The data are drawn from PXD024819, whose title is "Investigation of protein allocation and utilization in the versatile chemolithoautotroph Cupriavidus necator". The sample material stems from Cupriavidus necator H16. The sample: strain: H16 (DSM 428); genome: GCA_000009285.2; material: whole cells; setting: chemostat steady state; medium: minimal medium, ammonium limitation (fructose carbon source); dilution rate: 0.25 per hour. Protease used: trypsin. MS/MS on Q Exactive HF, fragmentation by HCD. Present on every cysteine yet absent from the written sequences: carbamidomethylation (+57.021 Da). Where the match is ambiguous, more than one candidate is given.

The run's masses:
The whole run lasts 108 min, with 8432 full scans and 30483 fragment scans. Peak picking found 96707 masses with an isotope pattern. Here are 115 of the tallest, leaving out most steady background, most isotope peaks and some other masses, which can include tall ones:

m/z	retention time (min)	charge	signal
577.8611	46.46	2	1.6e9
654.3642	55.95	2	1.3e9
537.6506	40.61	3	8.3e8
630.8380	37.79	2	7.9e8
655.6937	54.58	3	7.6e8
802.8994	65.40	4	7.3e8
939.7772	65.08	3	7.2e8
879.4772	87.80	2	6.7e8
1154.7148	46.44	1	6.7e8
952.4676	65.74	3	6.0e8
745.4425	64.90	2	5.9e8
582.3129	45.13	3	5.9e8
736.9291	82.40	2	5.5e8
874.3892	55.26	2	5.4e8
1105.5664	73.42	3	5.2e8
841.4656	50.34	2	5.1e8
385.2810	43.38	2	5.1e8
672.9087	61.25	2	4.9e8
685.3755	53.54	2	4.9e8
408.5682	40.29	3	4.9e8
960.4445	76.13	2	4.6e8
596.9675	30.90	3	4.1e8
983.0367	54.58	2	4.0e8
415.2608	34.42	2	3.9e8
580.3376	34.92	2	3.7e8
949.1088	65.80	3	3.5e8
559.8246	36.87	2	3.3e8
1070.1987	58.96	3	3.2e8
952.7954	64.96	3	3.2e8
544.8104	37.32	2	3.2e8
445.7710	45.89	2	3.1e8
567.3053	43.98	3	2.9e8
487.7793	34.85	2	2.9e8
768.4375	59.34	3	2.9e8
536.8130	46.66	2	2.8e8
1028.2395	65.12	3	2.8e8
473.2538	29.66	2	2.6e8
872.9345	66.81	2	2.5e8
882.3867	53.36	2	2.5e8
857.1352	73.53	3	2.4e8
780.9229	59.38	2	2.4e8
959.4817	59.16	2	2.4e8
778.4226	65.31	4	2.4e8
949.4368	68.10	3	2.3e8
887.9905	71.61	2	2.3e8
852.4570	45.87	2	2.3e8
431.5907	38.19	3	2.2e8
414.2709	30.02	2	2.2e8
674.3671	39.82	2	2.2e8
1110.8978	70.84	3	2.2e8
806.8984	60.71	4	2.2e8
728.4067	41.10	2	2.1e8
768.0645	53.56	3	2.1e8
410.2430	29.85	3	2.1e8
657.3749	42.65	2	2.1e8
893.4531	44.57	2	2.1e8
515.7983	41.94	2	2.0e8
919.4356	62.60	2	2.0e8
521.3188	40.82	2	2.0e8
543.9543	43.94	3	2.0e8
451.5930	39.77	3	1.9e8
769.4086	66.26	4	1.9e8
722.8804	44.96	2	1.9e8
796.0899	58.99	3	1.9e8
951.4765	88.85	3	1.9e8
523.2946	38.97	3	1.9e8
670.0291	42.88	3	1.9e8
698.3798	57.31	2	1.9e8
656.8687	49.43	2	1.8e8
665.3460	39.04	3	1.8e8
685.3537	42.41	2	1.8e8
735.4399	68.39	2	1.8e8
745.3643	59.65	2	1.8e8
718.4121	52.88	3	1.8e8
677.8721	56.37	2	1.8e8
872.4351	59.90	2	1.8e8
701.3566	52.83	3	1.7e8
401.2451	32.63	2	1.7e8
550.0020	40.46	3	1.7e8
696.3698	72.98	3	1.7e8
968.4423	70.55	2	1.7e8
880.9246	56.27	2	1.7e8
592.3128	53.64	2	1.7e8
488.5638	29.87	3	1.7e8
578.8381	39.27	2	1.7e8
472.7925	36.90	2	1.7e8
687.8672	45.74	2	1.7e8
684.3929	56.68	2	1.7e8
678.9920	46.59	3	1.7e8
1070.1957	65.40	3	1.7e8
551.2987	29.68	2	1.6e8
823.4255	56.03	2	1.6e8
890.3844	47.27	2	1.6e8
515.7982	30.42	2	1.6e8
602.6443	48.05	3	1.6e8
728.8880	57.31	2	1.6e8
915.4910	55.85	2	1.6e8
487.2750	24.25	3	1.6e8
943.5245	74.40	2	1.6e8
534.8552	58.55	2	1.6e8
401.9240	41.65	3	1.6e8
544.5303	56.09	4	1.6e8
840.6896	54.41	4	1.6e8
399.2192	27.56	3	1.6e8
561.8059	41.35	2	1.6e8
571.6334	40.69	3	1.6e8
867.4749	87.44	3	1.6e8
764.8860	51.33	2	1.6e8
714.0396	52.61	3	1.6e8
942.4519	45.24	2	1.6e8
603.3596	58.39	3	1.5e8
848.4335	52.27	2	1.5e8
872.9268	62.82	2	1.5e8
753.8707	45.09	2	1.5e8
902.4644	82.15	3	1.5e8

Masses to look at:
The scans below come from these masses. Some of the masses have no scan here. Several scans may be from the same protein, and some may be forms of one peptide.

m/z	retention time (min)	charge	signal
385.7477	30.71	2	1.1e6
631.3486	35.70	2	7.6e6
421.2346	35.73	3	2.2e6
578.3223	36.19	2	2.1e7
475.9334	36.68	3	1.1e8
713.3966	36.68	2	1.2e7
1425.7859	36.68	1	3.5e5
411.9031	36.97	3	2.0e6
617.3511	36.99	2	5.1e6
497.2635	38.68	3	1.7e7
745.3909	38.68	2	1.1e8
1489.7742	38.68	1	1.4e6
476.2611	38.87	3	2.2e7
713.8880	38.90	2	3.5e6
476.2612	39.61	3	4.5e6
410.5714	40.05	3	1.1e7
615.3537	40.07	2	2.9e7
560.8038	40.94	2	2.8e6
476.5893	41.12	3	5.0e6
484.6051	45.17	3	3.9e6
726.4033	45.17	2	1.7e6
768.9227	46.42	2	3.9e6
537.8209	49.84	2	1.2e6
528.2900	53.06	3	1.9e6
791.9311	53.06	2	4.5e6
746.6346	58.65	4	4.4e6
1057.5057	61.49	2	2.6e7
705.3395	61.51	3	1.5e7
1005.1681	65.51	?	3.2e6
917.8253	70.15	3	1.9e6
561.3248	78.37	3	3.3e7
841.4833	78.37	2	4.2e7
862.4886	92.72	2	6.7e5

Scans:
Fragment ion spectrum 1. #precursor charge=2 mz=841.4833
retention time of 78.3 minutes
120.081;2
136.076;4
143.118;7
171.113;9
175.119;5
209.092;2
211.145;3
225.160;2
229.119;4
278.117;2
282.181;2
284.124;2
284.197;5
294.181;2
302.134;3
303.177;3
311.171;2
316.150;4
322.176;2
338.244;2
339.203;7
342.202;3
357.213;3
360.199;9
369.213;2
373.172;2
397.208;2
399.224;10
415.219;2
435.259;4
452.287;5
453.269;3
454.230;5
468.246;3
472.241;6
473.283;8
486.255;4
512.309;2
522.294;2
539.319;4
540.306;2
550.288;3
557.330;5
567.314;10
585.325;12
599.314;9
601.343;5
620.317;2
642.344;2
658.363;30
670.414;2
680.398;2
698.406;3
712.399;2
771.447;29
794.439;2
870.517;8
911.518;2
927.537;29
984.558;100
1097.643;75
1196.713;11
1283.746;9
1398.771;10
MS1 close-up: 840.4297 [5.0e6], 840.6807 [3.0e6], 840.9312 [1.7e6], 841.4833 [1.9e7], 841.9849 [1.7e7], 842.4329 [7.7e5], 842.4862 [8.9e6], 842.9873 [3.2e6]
Peaks accounted for:
175.119 y1
303.177 y3
360.199 y4
473.283 y5
601.343 y6
658.363 y7
771.447 y8
870.517 y9
927.537 y10
984.558 y11
1097.643 y12
1196.713 y13
1283.746 y14
1398.771 y15
171.113 b2
284.197 b3
399.224 b4
486.255 b5
585.325 b6
698.406 b7
911.518 b10
468.246 b5-18
567.314 b6-18
680.398 b7-18
794.439 b9-18
143.118 a2
557.330 a6
670.414 a7
229.119 int. LD
284.124 int. DSV-18
302.134 int. DSV
316.150 int. LDS
342.202 int. LLD
357.213 int. SVLG
415.219 int. LDSV
Peptide: GLLDSVLGGVLGQLGGAR (near certain, 99%)
Source protein: DUF937 domain-containing protein (H16_A3150, Q0K6Z6)

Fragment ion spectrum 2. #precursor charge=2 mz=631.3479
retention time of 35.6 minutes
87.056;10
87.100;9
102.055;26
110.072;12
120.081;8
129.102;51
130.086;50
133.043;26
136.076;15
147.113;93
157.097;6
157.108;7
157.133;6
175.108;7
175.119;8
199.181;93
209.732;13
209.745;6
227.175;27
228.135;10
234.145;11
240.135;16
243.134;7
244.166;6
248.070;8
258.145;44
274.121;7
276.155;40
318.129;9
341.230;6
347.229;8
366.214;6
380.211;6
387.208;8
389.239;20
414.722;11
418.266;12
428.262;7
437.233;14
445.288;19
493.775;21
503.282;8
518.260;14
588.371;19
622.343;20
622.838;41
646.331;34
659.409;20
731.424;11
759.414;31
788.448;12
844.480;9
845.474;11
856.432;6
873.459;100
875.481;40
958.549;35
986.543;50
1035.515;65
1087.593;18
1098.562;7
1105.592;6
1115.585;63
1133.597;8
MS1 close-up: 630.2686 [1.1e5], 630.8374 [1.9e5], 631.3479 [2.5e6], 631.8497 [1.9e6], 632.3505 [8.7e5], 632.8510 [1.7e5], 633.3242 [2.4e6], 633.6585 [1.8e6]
Peaks accounted for:
147.113 y1
276.155 y2
389.239 y3
503.282 y4
1105.592 y9
341.230 b3
428.262 b4
646.331 b5
759.414 b6
380.211 b6(2+)
873.459 b7
437.233 b7(2+)
986.543 b8
493.775 b8(2+)
1115.585 b9
129.102 y1-18
130.086 y1-17
258.145 y2-18
856.432 b7-17
1098.562 b9-17
731.424 a6
958.549 a8
1087.593 a9
622.343 precursor-18(2+)
622.838 precursor-17(2+)
228.135 int. LN
243.134 int. LE
87.056 Imm-N
102.055 Imm-E
Peptide: RLASW[+31.9898]LNLEK (very likely, 90%)
Source protein: 30S ribosomal protein S1 (rpsA, Q0KDH6)

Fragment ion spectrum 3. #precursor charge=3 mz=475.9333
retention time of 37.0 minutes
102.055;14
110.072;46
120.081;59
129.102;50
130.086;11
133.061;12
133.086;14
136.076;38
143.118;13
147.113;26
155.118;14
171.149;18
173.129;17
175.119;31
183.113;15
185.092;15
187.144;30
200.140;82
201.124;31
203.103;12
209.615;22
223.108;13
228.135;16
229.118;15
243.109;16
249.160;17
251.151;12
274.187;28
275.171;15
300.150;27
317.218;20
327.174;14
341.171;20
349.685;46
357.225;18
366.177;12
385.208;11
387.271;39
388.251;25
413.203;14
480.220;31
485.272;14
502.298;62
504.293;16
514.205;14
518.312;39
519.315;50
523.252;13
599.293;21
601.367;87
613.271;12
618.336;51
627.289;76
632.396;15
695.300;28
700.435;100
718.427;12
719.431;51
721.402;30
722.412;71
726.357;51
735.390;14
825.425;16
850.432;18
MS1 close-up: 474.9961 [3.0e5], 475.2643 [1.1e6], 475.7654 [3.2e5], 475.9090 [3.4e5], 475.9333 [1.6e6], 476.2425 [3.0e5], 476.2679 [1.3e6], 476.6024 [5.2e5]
Peaks accounted for:
147.113 y1
317.218 y3
388.251 y4
502.298 y5
601.367 y6
700.435 y7
229.118 b2
366.177 b3
480.220 b4
627.289 b5
726.357 b6
825.425 b7
129.102 y1-18
130.086 y1-17
485.272 y5-17
201.124 a2
599.293 a5
243.109 int. NAG
514.205 int. DHNF
110.072 Imm-H
120.081 Imm-F
Peptide: IDHNFVVVNAGLK (near certain, 99%)
Source protein: 30S ribosomal protein S1 (rpsA, Q0KDH6)

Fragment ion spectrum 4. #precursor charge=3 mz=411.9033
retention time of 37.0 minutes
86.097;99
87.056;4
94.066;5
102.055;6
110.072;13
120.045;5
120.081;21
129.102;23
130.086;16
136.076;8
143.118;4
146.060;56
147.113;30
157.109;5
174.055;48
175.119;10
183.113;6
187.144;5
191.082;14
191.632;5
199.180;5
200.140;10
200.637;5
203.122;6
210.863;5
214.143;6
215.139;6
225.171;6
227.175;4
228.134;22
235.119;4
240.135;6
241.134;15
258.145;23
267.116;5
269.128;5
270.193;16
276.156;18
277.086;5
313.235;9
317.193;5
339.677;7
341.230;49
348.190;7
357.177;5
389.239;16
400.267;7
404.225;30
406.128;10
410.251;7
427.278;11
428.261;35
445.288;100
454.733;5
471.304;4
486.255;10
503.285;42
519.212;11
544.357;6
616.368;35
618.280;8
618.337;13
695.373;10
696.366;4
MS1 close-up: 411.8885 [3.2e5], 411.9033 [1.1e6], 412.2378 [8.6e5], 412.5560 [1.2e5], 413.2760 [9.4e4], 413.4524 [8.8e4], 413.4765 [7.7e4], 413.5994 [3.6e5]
Against scan 2, this peptide measures about 27.99 Da lighter. The peaks in common include that scan's b3, b4, y1, y2, y3 and y4. Shifted by that mass: scan 2's b5 to 618.337.
Peaks accounted for:
147.113 y1
276.156 y2
389.239 y3
503.285 y4
616.368 y5
270.193 b2
341.230 b3
428.261 b4
618.337 b5
129.102 y1-18
130.086 y1-17
258.145 y2-18
486.255 y4-17
410.251 b4-18
313.235 a3
400.267 a4
200.140 int. LN-28
228.134 int. LN
357.177 int. NLE
86.097 Imm-L/I
87.056 Imm-N
102.055 Imm-E
Peptide: RLASW[+3.9949]LNLEK (very likely, 90%)
Source protein: 30S ribosomal protein S1 (rpsA, Q0KDH6)

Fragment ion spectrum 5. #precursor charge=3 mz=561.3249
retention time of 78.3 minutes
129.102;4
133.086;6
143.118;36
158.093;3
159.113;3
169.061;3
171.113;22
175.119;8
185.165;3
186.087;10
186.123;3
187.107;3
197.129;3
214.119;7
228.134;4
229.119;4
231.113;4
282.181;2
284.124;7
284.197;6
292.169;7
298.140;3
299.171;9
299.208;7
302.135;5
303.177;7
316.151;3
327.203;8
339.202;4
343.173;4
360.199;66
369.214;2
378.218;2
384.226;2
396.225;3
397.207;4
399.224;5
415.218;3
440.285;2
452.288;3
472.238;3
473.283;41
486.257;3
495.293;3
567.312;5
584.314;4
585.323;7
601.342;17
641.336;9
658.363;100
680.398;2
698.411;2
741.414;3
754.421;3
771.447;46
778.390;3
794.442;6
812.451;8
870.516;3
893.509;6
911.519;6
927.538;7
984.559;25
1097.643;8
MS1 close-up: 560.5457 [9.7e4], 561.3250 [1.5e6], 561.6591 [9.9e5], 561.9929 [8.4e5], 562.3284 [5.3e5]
The same neutral mass as scan 1, at another charge and at about the same time. Shared peaks include scan 1's y5, y6, y7, y8, y9, y10, y11 and y12.
Peaks accounted for:
175.119 y1
303.177 y3
360.199 y4
473.283 y5
601.342 y6
658.363 y7
771.447 y8
870.516 y9
927.538 y10
984.559 y11
1097.643 y12
171.113 b2
284.197 b3
399.224 b4
486.257 b5
585.323 b6
698.411 b7
812.451 b9
911.519 b10
158.093 y1-17
343.173 y4-17
584.314 y6-17
641.336 y7-17
754.421 y8-17
567.312 b6-18
680.398 b7-18
794.442 b9-18
893.509 b10-18
143.118 a2
159.113 int. SV-28
186.087 int. GQ
187.107 int. SV
214.119 int. GGV
228.134 int. LGG
229.119 int. LD
284.124 int. DSV-18
298.140 int. LDS-18
299.171 int. LGQ
302.135 int. DSV
316.151 int. LDS
327.203 int. VLGG
415.218 int. LDSV
Peptide: GLLDSVLGGVLGQLGGAR (near certain, 99%)
Source protein: DUF937 domain-containing protein (H16_A3150, Q0K6Z6)

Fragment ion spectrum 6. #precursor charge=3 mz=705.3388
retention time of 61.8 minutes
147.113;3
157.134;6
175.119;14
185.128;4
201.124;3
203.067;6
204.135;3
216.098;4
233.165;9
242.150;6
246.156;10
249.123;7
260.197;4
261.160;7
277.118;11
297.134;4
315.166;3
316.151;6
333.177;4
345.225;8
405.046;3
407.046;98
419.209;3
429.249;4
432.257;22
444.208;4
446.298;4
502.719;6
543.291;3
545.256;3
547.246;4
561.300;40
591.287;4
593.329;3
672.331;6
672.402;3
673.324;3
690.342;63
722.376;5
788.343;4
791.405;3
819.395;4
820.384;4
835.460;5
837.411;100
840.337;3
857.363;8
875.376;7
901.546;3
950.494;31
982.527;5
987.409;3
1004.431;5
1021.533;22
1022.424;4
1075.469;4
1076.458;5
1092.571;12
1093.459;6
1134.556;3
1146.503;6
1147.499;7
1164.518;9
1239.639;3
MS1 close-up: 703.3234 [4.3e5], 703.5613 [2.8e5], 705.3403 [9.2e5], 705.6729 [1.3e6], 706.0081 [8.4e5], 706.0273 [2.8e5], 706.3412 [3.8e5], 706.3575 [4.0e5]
Peaks accounted for:
175.119 y1
246.156 y2
345.225 y3
432.257 y4
561.300 y5
690.342 y6
837.411 y7
419.209 y7(2+)
950.494 y8
1021.533 y9
1092.571 y10
1239.639 y11
203.067 b2
316.151 b3
444.208 b4
545.256 b5
788.343 b7
875.376 b8
1164.518 b11
543.291 y5-18
672.331 y6-18
819.395 y7-18
820.384 y7-17
857.363 b8-18
1004.431 b9-18
1075.469 b10-18
1076.458 b10-17
1146.503 b11-18
1147.499 b11-17
157.134 int. AL-28
185.128 int. AL
216.098 int. TN
233.165 int. LF-28
242.150 int. LQ
249.123 int. FE-28
261.160 int. LF
277.118 int. FE
Peptide: SDLQTNESFAALFEESVAR (near certain, 99%)
Source protein: 30S ribosomal protein S1 (rpsA, Q0KDH6)

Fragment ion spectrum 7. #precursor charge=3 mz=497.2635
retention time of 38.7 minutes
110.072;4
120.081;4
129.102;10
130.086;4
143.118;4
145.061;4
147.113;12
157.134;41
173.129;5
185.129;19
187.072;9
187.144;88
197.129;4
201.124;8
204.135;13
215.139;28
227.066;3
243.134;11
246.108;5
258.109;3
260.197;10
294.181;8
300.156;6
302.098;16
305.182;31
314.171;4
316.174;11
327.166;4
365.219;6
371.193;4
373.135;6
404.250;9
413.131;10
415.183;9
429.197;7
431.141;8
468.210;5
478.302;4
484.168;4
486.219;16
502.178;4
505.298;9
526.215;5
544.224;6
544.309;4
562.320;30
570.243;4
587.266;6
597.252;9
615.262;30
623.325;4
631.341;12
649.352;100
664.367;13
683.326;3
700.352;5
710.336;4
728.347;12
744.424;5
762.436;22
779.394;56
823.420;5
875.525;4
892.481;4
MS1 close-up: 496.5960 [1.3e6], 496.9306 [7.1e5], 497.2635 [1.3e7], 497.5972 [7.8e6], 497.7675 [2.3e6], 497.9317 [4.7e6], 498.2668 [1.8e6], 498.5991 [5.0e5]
Peaks accounted for:
147.113 y1
204.135 y2
305.182 y3
404.250 y4
505.298 y5
562.320 y6
649.352 y7
762.436 y8
875.525 y9
185.129 b2
314.171 b3
429.197 b4
486.219 b5
615.262 b6
728.347 b7
129.102 y1-18
130.086 y1-17
544.309 y6-18
631.341 y7-18
316.174 y7-18(2+)
744.424 y8-18
468.210 b5-18
597.252 b6-18
710.336 b7-18
823.420 b8-18
157.134 a2
587.266 a6
700.352 a7
145.061 int. SG
173.129 int. IS-28
187.072 int. GE
201.124 int. IS
215.139 int. LE-28
243.134 int. LE
246.108 int. SGT
300.156 int. GEI
302.098 int. EDG
415.183 int. LEDG
431.141 int. EDGE
Peptide: ALEDGEIISGTVTGK (near certain, 99%)
Source protein: 30S ribosomal protein S1 (rpsA, Q0KDH6)

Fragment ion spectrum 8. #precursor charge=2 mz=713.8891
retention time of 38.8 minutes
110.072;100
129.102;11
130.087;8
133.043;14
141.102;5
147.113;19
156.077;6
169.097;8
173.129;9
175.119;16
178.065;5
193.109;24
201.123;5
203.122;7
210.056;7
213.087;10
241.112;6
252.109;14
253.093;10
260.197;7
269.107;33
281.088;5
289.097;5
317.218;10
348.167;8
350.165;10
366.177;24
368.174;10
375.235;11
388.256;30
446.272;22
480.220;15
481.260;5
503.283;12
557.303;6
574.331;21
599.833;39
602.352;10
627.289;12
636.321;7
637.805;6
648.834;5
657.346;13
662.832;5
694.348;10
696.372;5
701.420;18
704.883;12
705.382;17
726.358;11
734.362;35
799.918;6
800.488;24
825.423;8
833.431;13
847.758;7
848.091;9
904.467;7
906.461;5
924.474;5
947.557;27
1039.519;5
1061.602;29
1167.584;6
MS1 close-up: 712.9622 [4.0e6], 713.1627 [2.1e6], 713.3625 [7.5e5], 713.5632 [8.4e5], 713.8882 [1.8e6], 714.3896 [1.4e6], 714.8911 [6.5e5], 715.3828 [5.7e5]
Against scan 3, the neutral mass is about 0.99 Da heavier. Recurring here: that scan's b3, b4, b5, b6, b7, y1, y3 and y4. Moved by the same mass: that scan's y5 to 503.283, y6 to 602.352, y7 to 701.420.
Peaks accounted for:
147.113 y1
260.197 y2
317.218 y3
388.256 y4
503.283 y5
602.352 y6
701.420 y7
800.488 y8
947.557 y9
1061.602 y10
599.833 y11(2+)
657.346 y12(2+)
366.177 b3
480.220 b4
627.289 b5
726.358 b6
825.423 b7
1039.519 b9
1167.584 b11
129.102 y1-18
130.087 y1-17
648.834 y12-17(2+)
348.167 b3-18
201.123 a2
704.883 precursor-18(2+)
705.382 precursor-17(2+)
252.109 int. HN
253.093 int. DH
110.072 Imm-H
Peptide: IDHNFVVVN[+0.9840]AGLK (near certain, 99%)
Source protein: 30S ribosomal protein S1 (rpsA, Q0KDH6)

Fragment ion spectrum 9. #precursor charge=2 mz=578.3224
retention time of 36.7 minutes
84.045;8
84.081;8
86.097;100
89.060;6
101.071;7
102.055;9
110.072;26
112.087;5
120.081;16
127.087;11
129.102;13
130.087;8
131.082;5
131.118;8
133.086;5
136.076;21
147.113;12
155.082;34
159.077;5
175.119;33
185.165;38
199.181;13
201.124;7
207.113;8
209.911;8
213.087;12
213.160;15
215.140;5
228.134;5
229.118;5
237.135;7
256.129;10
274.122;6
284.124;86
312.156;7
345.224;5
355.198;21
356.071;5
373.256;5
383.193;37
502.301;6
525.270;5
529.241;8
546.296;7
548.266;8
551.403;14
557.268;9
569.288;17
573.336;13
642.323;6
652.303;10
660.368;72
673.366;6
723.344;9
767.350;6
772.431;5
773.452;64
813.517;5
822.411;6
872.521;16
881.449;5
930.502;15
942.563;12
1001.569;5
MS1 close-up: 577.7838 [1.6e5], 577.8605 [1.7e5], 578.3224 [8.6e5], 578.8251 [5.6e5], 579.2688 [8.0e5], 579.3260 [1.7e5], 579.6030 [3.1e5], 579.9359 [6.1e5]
Peaks accounted for:
175.119 y1
373.256 y3
502.301 y4
573.336 y5
660.368 y6
773.452 y7
872.521 y8
1001.569 y9
155.082 b2
284.124 b3
383.193 b4
127.087 a2
256.129 a3
355.198 a4
131.082 int. SA-28
159.077 int. SA
185.165 int. VI-28
201.124 int. IS
213.160 int. VI
229.118 int. EV
84.045 Imm-E-18
86.097 Imm-L/I
102.055 Imm-E
112.087 Imm-R-17
Peptide: [+26.0157]-AGEVISAEVVR (very likely, 85%)
Source protein: 30S ribosomal protein S1 (rpsA, Q0KDH6)

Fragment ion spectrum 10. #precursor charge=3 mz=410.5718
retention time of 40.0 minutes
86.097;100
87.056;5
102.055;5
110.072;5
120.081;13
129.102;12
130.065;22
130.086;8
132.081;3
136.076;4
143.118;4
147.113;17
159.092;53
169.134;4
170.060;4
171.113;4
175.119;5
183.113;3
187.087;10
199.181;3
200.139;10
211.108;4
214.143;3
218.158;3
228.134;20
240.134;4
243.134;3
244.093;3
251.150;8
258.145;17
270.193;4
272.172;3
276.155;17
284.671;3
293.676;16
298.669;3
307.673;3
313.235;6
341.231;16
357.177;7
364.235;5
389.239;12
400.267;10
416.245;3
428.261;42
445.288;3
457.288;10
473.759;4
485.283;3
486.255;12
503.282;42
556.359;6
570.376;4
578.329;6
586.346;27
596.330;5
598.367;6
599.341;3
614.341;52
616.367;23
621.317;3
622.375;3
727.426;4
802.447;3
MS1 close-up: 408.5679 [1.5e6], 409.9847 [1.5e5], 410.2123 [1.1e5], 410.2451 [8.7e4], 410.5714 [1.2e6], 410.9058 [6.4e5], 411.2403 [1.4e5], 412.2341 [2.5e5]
Compared with scan 4, this peptide measures about 3.99 Da lighter. The peaks in common include scan 4's b2, b3, b4, y1, y2, y3, y4 and y5. Shifted by that mass: that scan's b5 to 614.341.
Peaks accounted for:
147.113 y1
276.155 y2
389.239 y3
503.282 y4
616.367 y5
802.447 y6
270.193 b2
341.231 b3
428.261 b4
614.341 b5
307.673 b5(2+)
727.426 b6
129.102 y1-18
130.086 y1-17
258.145 y2-18
486.255 y4-17
599.341 y5-17
596.330 b5-18
298.669 b5-18(2+)
313.235 a3
400.267 a4
586.346 a5
200.139 int. LN-28
228.134 int. LN
243.134 int. LE
357.177 int. NLE
86.097 Imm-L/I
87.056 Imm-N
102.055 Imm-E
159.092 Imm-W
Peptide: RLASWLNLEK (near certain, 99%)
Source protein: 30S ribosomal protein S1 (rpsA, Q0KDH6)

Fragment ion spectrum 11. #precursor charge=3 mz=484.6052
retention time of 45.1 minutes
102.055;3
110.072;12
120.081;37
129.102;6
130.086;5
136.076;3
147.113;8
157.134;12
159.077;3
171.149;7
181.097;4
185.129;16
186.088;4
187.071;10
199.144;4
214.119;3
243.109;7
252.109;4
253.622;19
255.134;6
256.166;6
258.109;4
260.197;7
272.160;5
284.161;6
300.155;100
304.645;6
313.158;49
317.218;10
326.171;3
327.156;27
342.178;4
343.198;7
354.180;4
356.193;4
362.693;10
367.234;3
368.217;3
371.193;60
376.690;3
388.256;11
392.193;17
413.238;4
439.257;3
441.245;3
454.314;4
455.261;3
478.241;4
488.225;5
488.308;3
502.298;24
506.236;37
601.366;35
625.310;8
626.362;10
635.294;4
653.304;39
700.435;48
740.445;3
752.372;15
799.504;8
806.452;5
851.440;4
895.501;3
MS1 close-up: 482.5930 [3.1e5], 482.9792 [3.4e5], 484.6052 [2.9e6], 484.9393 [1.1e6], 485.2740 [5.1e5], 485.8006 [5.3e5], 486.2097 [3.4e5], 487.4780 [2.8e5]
Against scan 3, the neutral mass is about 26.02 Da heavier. The peaks in common include that scan's y1, y3, y4, y5, y6 and y7. Moved by the same mass: that scan's b2 to 255.134, b3 to 392.193, b4 to 506.236, b5 to 653.304, b6 to 752.372.
Peaks accounted for:
147.113 y1
260.197 y2
317.218 y3
388.256 y4
502.298 y5
601.366 y6
700.435 y7
799.504 y8
255.134 b2
392.193 b3
506.236 b4
253.622 b4(2+)
653.304 b5
327.156 b5(2+)
752.372 b6
376.690 b6(2+)
851.440 b7
129.102 y1-18
130.086 y1-17
488.225 b4-18
635.294 b5-18
478.241 a4
625.310 a5
171.149 int. VV-28
186.088 int. NA
199.144 int. VV
214.119 int. VN
243.109 int. NAG
252.109 int. HN
342.178 int. VNAG
356.193 int. NAGL
110.072 Imm-H
120.081 Imm-F
Peptide: [+26.0157]-IDHNFVVVNAGLK (very likely, 90%)
Source protein: 30S ribosomal protein S1 (rpsA, Q0KDH6)

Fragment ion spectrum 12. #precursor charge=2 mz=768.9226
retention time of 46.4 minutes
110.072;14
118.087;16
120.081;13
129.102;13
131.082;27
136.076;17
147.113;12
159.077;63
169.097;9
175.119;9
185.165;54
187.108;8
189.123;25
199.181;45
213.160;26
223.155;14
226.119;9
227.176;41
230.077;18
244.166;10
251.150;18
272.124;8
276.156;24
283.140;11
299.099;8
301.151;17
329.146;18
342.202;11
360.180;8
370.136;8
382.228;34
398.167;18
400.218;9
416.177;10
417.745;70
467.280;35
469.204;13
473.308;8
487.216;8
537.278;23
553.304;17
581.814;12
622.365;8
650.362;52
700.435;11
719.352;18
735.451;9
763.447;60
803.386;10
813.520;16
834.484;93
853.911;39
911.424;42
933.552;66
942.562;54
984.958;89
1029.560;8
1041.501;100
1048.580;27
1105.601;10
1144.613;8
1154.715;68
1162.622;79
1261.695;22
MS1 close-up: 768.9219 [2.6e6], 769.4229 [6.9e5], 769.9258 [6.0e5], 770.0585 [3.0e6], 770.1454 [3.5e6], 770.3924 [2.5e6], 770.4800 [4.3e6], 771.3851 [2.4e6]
Peaks accounted for:
118.087 y1
189.123 y2
276.156 y3
251.150 b2
537.278 b5
650.362 b6
763.447 b7
834.484 b8
417.745 b8(2+)
933.552 b9
467.280 b9(2+)
1048.580 b10
1105.601 b11
553.304 b11(2+)
1162.622 b12
581.814 b12(2+)
1261.695 b13
1144.613 b12-18
223.155 a2
622.365 a6
735.451 a7
230.077 int. DGG
272.124 int. VDG
301.151 int. GGVS
329.146 int. VDGG
400.218 int. ITGQ
110.072 Imm-H
Peptide: HITGQILAVDGGVSAV (near certain, 99%)
Source protein: SDR family oxidoreductase (H16_A1531, Q0KBF8)

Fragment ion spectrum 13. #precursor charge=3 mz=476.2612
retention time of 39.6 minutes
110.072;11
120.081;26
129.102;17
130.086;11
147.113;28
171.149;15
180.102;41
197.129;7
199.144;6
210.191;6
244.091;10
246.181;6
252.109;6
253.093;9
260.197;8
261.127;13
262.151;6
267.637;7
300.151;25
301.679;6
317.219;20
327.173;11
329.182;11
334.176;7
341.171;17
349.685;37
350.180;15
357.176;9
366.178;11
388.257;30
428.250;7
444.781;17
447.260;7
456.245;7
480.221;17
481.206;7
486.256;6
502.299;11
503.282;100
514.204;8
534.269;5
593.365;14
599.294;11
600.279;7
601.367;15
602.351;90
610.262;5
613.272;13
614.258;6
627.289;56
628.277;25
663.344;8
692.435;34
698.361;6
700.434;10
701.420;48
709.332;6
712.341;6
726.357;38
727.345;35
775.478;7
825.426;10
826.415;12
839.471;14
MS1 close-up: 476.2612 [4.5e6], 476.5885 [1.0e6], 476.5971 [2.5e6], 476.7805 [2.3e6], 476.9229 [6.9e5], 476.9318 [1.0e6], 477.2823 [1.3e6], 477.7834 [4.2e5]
The same neutral mass as scan 8, in a different charge state. The peaks in common include scan 8's b7, y1, y2, y3, y4, y5, y6 and y7.
Peaks accounted for:
147.113 y1
260.197 y2
317.219 y3
388.257 y4
503.282 y5
602.351 y6
301.679 y6(2+)
701.420 y7
366.178 b3
480.221 b4
627.289 b5
726.357 b6
825.426 b7
129.102 y1-18
130.086 y1-17
486.256 y5-17
610.262 b5-17
709.332 b6-17
599.294 a5
698.361 a6
171.149 int. VV-28
199.144 int. VV
244.091 int. N[+0.9840]AG
252.109 int. HN
253.093 int. DH
357.176 int. N[+0.9840]AGL
514.204 int. DHNF
110.072 Imm-H
120.081 Imm-F
Peptide: IDHNFVVVN[+0.9840]AGLK (near certain, 99%)
Source protein: 30S ribosomal protein S1 (rpsA, Q0KDH6)

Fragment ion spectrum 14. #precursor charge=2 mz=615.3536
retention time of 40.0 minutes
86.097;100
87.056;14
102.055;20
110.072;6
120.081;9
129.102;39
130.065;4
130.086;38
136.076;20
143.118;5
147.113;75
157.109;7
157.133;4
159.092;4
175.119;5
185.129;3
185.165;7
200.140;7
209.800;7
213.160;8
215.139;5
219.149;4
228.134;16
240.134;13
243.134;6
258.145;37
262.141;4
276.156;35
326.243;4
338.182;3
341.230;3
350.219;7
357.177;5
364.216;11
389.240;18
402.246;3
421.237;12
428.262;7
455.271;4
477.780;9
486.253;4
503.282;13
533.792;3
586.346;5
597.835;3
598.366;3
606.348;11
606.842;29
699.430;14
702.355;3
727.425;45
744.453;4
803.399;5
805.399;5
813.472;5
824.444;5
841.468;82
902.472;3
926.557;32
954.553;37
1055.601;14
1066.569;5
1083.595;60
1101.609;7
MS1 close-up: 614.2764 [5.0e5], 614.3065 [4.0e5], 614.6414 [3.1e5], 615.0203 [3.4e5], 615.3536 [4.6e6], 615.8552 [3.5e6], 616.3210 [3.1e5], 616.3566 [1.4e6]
Same neutral mass as scan 10, in a different charge state and at about the same time. The peaks in common include scan 10's b3, b4, b6, y1, y2, y3 and y4.
Peaks accounted for:
147.113 y1
276.156 y2
389.240 y3
503.282 y4
341.230 b3
428.262 b4
727.425 b6
364.216 b6(2+)
841.468 b7
421.237 b7(2+)
954.553 b8
477.780 b8(2+)
1083.595 b9
129.102 y1-18
130.086 y1-17
258.145 y2-18
486.253 y4-17
824.444 b7-17
1066.569 b9-17
533.792 b9-17(2+)
699.430 a6
813.472 a7
926.557 a8
1055.601 a9
606.348 precursor-18(2+)
606.842 precursor-17(2+)
157.133 int. LA-28
185.129 int. LA
200.140 int. LN-28
215.139 int. LE-28
228.134 int. LN
243.134 int. LE
357.177 int. NLE
86.097 Imm-L/I
87.056 Imm-N
102.055 Imm-E
159.092 Imm-W
Peptide: RLASWLNLEK (near certain, 99%)
Source protein: 30S ribosomal protein S1 (rpsA, Q0KDH6)

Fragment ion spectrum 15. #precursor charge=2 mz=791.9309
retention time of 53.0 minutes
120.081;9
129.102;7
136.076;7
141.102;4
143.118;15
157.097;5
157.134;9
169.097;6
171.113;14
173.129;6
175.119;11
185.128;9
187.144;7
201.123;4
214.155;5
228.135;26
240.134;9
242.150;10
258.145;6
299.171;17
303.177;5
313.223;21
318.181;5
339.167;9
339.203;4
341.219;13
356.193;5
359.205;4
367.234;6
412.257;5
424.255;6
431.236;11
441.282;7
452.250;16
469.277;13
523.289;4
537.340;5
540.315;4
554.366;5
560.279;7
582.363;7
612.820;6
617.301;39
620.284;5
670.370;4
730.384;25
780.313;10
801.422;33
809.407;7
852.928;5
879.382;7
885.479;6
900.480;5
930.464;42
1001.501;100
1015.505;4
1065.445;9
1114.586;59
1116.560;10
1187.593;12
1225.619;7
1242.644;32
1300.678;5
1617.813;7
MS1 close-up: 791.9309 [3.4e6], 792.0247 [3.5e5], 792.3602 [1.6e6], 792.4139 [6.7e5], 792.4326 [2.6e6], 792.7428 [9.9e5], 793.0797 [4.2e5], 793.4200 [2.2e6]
Peaks accounted for:
175.119 y1
303.177 y3
431.236 y4
560.279 y5
617.301 y6
730.384 y7
801.422 y8
930.464 y9
1001.501 y10
1114.586 y11
1242.644 y12
171.113 b2
228.135 b3
341.219 b4
469.277 b5
582.363 b6
1225.619 y12-17
612.820 y12-18(2+)
452.250 b5-17
143.118 a2
313.223 a4
441.282 a5
554.366 a6
157.134 int. IA-28
185.128 int. IA
214.155 int. LQ-28
242.150 int. LQ
299.171 int. GLQ
412.257 int. LGLQ
Peptide: GLGLQIAEALGEQGAR (near certain, 99%)
Source protein: SDR family oxidoreductase (H16_A1531, Q0KBF8)

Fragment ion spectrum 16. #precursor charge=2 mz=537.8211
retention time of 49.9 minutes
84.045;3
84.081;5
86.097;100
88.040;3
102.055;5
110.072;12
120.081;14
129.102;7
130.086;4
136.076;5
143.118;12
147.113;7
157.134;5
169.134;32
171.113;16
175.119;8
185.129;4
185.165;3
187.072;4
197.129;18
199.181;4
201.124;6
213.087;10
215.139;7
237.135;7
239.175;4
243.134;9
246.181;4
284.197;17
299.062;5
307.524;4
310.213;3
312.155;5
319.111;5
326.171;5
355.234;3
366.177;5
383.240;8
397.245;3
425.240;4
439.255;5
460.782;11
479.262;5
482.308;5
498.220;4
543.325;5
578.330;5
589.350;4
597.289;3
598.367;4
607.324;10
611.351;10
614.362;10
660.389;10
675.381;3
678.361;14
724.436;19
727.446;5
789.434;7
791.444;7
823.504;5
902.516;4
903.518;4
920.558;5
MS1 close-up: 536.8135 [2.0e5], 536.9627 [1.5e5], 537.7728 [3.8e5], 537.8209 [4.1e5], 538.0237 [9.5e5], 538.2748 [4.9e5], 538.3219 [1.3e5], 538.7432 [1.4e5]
Peaks accounted for:
175.119 y1
607.324 y5
678.361 y6
791.444 y7
171.113 b2
284.197 b3
543.325 y5-64
614.362 y6-64
727.446 y7-64
143.118 a2
355.234 int. GLLA
86.097 Imm-L/I
Peptide: LGLLATLAM[+15.9949]R (near certain, 99%)
Source protein: DUF937 domain-containing protein (H16_A3150, Q0K6Z6)

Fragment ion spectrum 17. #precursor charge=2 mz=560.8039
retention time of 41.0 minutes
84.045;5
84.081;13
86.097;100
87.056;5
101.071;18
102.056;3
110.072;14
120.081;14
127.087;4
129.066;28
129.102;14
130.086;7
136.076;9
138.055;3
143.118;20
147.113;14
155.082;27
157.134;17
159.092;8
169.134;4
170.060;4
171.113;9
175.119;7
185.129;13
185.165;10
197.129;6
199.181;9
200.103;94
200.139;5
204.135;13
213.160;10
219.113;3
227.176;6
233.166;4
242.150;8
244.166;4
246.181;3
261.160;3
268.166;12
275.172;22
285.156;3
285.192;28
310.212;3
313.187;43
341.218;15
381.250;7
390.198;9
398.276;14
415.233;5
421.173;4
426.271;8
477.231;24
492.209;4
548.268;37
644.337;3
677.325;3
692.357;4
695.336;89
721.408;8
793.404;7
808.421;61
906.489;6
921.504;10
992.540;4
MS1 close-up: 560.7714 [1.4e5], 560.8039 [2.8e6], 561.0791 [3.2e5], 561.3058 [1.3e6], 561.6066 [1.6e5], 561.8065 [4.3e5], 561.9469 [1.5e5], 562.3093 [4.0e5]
Peaks accounted for:
147.113 y1
204.135 y2
275.172 y3
390.198 y4
477.231 y5
548.268 y6
695.336 y7
808.421 y8
921.504 y9
992.540 y10
129.066 b2
200.103 b3
313.187 b4
426.271 b5
129.102 y1-18
130.086 y1-17
677.325 y7-18
101.071 a2
285.192 a4
398.276 a5
157.134 int. AL-28
185.129 int. AL
199.181 int. LL-28
219.113 int. FA
227.176 int. LL
233.166 int. LF-28
261.160 int. LF
421.173 int. FASD
84.081 Imm-K-17
86.097 Imm-L/I
120.081 Imm-F
Peptide: GAALLFASDAGK (near certain, 99%)
Source protein: SDR family oxidoreductase (H16_A1531, Q0KBF8)

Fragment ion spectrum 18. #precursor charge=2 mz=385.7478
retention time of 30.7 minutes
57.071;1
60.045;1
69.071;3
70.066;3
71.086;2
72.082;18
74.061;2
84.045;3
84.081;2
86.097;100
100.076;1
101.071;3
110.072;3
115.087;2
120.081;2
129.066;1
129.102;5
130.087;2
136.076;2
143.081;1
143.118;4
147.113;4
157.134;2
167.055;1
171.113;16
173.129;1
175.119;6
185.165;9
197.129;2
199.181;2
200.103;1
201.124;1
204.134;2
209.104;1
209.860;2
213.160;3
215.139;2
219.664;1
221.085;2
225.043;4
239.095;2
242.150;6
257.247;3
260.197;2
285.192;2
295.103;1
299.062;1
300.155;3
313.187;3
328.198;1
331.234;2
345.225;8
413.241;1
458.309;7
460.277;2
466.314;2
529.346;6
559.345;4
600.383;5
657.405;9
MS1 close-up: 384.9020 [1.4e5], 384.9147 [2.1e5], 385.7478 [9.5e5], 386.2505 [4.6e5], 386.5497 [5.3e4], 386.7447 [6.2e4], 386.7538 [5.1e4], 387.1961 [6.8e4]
Peaks accounted for:
175.119 y1
529.346 y4
600.383 y5
171.113 b2
242.150 b3
143.118 a2
84.045 Imm-Q-17
86.097 Imm-L/I
101.071 Imm-Q
Peptide: GLALLQR (long shot, 15%); VAAQLIR (long shot, 15%)

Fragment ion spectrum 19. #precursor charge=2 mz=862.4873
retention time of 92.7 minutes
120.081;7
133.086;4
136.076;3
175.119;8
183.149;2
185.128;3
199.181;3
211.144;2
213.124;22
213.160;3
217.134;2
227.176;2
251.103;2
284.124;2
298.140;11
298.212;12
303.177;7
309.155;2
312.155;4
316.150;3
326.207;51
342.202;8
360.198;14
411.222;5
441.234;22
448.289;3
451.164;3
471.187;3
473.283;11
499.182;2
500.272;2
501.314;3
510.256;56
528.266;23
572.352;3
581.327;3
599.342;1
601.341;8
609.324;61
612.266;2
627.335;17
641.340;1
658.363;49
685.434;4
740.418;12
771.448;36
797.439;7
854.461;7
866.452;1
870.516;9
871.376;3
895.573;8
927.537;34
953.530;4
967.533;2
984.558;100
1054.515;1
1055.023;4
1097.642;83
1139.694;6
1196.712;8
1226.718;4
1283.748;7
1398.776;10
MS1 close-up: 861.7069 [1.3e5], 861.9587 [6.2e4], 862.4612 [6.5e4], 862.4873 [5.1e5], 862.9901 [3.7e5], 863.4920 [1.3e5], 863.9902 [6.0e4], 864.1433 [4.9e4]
Relative to scan 5, the neutral mass is about 42.01 Da heavier. Recurring here: that scan's y5, y6, y7, y8, y9, y10, y11 and y12. Shifted by that mass: scan 5's b2 to 213.124, b3 to 326.207, b4 to 441.234, b5 to 528.266, b6 to 627.335.
Peaks accounted for:
175.119 y1
303.177 y3
360.198 y4
473.283 y5
601.341 y6
658.363 y7
771.448 y8
870.516 y9
927.537 y10
984.558 y11
1097.642 y12
1196.712 y13
1283.748 y14
1398.776 y15
213.124 b2
326.207 b3
441.234 b4
528.266 b5
627.335 b6
740.418 b7
797.439 b8
854.461 b9
953.530 b10
641.340 y7-17
967.533 y11-17
510.256 b5-18
609.324 b6-18
185.128 a2
298.212 a3
500.272 a5
599.342 a6
199.181 int. LL-28
213.160 int. VL
227.176 int. LL
298.140 int. LDS-18
316.150 int. LDS
342.202 int. LLD
Peptide: [+42.0106]-GLLDSVLGGVLGQLGGAR (near certain, 99%)
Source protein: DUF937 domain-containing protein (H16_A3150, Q0K6Z6)

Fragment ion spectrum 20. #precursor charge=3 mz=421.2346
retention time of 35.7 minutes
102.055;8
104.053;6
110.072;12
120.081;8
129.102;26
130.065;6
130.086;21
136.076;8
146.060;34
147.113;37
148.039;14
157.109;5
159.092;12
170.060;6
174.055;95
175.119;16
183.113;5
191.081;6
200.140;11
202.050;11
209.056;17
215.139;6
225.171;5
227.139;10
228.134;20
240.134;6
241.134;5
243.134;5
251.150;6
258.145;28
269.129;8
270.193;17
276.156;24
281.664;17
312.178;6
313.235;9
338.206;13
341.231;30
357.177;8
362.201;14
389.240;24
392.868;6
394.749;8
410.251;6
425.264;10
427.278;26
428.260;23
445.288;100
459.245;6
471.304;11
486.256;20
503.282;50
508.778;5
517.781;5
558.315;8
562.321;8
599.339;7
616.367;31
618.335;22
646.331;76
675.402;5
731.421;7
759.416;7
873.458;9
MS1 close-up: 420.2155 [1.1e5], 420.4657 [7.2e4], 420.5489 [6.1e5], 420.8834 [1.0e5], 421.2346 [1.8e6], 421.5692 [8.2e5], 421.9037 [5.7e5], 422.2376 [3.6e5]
Same neutral mass as scan 2, at another charge and at about the same time. Recurring here: scan 2's b4, b5, b6, b7, y1, y2, y3 and y4.
Peaks accounted for:
147.113 y1
276.156 y2
389.240 y3
503.282 y4
616.367 y5
270.193 b2
341.231 b3
428.260 b4
646.331 b5
759.416 b6
873.458 b7
129.102 y1-18
130.086 y1-17
258.145 y2-18
486.256 y4-17
599.339 y5-17
410.251 b4-18
313.235 a3
618.335 a5
731.421 a6
357.177 int. NLE
102.055 Imm-E
159.092 Imm-W
Peptide: RLASW[+31.9898]LNLEK (very likely, 90%)
Source protein: 30S ribosomal protein S1 (rpsA, Q0KDH6)

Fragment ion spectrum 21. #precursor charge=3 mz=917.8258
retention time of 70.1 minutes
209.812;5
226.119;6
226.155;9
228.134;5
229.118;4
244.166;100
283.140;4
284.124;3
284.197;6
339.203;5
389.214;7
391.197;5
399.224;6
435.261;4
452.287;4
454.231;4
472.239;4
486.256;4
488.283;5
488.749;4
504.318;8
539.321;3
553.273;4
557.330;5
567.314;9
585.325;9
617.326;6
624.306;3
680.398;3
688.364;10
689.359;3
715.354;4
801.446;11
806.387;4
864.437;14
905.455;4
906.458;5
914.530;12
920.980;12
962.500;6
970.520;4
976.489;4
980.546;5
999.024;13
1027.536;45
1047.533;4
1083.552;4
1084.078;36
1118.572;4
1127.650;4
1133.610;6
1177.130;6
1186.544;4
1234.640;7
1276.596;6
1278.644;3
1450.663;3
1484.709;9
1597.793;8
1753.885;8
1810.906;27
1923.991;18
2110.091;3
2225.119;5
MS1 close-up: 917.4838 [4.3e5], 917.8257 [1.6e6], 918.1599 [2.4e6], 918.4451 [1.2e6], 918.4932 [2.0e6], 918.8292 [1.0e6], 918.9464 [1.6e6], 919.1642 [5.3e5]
Compared with scan 5, this peptide measures about 1069.50 Da heavier. Recurring here: scan 5's b3, b4, b5 and b6.
Peaks accounted for:
244.166 y2
715.354 y16(2+)
864.437 y19(2+)
920.980 y20(2+)
970.520 y21(2+)
999.024 y22(2+)
1027.536 y23(2+)
1084.078 y24(2+)
1133.610 y25(2+)
1177.130 y26(2+)
1234.640 y27(2+)
284.197 b3
399.224 b4
486.256 b5
585.325 b6
226.155 y2-18
567.314 b6-18
680.398 b7-18
557.330 a6
228.134 int. LGG
229.118 int. LD
Peptide: GLLDSVLGGVLGQLGGARGEAGSTGGLDPK (very likely, 90%)
Source protein: DUF937 domain-containing protein (H16_A3150, Q0K6Z6)

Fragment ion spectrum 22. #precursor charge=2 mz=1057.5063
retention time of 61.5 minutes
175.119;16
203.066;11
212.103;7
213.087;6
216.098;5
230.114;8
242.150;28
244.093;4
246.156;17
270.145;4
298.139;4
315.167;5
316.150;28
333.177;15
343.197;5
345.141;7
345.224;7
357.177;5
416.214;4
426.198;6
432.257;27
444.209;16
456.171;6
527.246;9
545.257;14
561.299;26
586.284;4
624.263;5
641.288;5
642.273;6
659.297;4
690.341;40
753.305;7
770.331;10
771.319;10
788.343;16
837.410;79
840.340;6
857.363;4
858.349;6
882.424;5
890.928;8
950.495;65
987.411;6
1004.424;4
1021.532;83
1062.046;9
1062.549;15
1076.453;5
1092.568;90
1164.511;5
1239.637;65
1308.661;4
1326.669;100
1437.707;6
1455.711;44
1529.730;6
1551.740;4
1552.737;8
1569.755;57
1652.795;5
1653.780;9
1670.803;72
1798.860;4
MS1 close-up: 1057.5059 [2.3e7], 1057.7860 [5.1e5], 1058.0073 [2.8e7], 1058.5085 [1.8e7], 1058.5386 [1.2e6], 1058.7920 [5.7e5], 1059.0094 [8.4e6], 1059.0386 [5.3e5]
The same neutral mass as scan 6, in a different charge state and at about the same time. The peaks in common include that scan's y4, y5, y6, y7, y8, y9, y10 and y11.
Peaks accounted for:
175.119 y1
246.156 y2
345.224 y3
432.257 y4
561.299 y5
690.341 y6
837.410 y7
950.495 y8
1021.532 y9
1092.568 y10
1239.637 y11
1326.669 y12
1455.711 y13
1569.755 y14
1670.803 y15
1798.860 y16
203.066 b2
316.150 b3
444.209 b4
545.257 b5
659.297 b6
788.343 b7
1164.511 b11
1308.661 y12-18
1437.707 y13-18
1551.740 y14-18
1552.737 y14-17
1652.795 y15-18
1653.780 y15-17
890.928 y16-18(2+)
298.139 b3-18
426.198 b4-18
527.246 b5-18
641.288 b6-18
642.273 b6-17
770.331 b7-18
771.319 b7-17
857.363 b8-18
858.349 b8-17
1004.424 b9-18
1076.453 b10-17
416.214 a4
212.103 int. QT-18
216.098 int. TN
230.114 int. QT
242.150 int. LQ
244.093 int. NE
343.197 int. LQT
345.141 int. TNE
357.177 int. DLQ
Peptide: SDLQTNESFAALFEESVAR (near certain, 99%)
Source protein: 30S ribosomal protein S1 (rpsA, Q0KDH6)

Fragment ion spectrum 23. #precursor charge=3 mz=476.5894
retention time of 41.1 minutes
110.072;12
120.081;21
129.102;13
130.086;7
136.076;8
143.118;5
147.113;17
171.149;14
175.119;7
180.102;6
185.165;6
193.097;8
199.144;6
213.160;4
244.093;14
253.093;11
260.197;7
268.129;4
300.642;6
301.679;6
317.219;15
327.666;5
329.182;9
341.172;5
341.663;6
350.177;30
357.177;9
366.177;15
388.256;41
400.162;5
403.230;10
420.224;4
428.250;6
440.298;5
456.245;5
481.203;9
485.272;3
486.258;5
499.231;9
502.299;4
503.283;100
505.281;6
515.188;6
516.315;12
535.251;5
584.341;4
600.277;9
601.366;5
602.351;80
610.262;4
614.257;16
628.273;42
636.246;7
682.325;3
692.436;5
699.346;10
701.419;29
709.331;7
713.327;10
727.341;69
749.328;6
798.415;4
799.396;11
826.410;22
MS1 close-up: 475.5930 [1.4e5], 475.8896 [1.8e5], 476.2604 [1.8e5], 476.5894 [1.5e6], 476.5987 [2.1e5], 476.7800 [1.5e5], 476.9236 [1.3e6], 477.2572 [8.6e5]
Relative to scan 8, this peptide measures about 0.98 Da heavier. Recurring here: that scan's b3, y1, y2, y3, y4, y5, y6 and y7. Moved by the same mass: scan 8's b4 to 481.203, b5 to 628.273, b6 to 727.341, b7 to 826.410.
Peaks accounted for:
147.113 y1
260.197 y2
317.219 y3
388.256 y4
503.283 y5
602.351 y6
301.679 y6(2+)
701.419 y7
366.177 b3
481.203 b4
628.273 b5
727.341 b6
826.410 b7
129.102 y1-18
130.086 y1-17
486.258 y5-17
610.262 b5-18
709.331 b6-18
600.277 a5
699.346 a6
798.415 a7
171.149 int. VV-28
199.144 int. VV
244.093 int. N[+0.9840]AG
253.093 int. DH
357.177 int. N[+0.9840]AGL
400.162 int. HN[+0.9840]F
499.231 int. HN[+0.9840]FV
515.188 int. DHN[+0.9840]F
110.072 Imm-H
120.081 Imm-F
Peptide: IDHN[+0.9840]FVVVN[+0.9840]AGLK (near certain, 99%)
Source protein: 30S ribosomal protein S1 (rpsA, Q0KDH6)

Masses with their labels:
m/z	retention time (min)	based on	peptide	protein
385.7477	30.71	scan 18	GLALLQR (only a guess)	-
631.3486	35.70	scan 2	RLASW[+31.9898]LNLEK	rpsA
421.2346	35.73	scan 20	RLASW[+31.9898]LNLEK	rpsA
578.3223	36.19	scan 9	[+26.0157]-AGEVISAEVVR	rpsA
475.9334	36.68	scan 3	IDHNFVVVNAGLK	rpsA
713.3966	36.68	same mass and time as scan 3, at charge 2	IDHNFVVVNAGLK	rpsA
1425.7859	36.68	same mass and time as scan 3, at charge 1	IDHNFVVVNAGLK	rpsA
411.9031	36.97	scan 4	RLASW[+3.9949]LNLEK	rpsA
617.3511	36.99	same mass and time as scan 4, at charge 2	RLASW[+3.9949]LNLEK	rpsA
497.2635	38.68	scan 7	ALEDGEIISGTVTGK	rpsA
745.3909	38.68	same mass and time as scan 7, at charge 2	ALEDGEIISGTVTGK	rpsA
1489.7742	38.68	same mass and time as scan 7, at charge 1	ALEDGEIISGTVTGK	rpsA
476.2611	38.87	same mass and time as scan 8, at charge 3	IDHNFVVVN[+0.9840]AGLK	rpsA
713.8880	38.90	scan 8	IDHNFVVVN[+0.9840]AGLK	rpsA
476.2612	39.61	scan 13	IDHNFVVVN[+0.9840]AGLK	rpsA
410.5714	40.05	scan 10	RLASWLNLEK	rpsA
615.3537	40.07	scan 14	RLASWLNLEK	rpsA
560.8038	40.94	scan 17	GAALLFASDAGK	SDR family oxidoreductase (Q0KBF8)
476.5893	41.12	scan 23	IDHN[+0.9840]FVVVN[+0.9840]AGLK	rpsA
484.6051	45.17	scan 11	[+26.0157]-IDHNFVVVNAGLK	rpsA
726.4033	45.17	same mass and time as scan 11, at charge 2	[+26.0157]-IDHNFVVVNAGLK	rpsA
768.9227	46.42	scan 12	HITGQILAVDGGVSAV	SDR family oxidoreductase (Q0KBF8)
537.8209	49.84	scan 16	LGLLATLAM[+15.9949]R	DUF937 domain-containing protein (Q0K6Z6)
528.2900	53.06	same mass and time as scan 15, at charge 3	GLGLQIAEALGEQGAR	SDR family oxidoreductase (Q0KBF8)
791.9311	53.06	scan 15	GLGLQIAEALGEQGAR	SDR family oxidoreductase (Q0KBF8)
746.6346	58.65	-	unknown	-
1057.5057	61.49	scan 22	SDLQTNESFAALFEESVAR	rpsA
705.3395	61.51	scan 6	SDLQTNESFAALFEESVAR	rpsA
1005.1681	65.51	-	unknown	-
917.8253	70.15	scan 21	GLLDSVLGGVLGQLGGARGEAGSTGGLDPK	DUF937 domain-containing protein (Q0K6Z6)
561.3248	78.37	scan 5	GLLDSVLGGVLGQLGGAR	DUF937 domain-containing protein (Q0K6Z6)
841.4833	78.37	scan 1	GLLDSVLGGVLGQLGGAR	DUF937 domain-containing protein (Q0K6Z6)
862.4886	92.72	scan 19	[+42.0106]-GLLDSVLGGVLGQLGGAR	DUF937 domain-containing protein (Q0K6Z6)

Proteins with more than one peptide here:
- Scans 1, 5, 16, 19 and 21: 3 peptides of DUF937 domain-containing protein (H16_A3150, Q0K6Z6). These scans cover residues 2-31 and 36-45 of its 202 residues.
- Scans 2, 3, 4, 6, 7, 8, 9, 10, 11, 13, 14, 20, 22 and 23: 5 peptides of 30S ribosomal protein S1 (rpsA, Q0KDH6). These scans cover residues 2-20, 25-48 and 96-120 of its 564 residues.
- Scans 12, 15 and 17: 3 peptides of SDR family oxidoreductase (H16_A1531, Q0KBF8). These scans cover residues 23-38 and 233-260 of its 260 residues.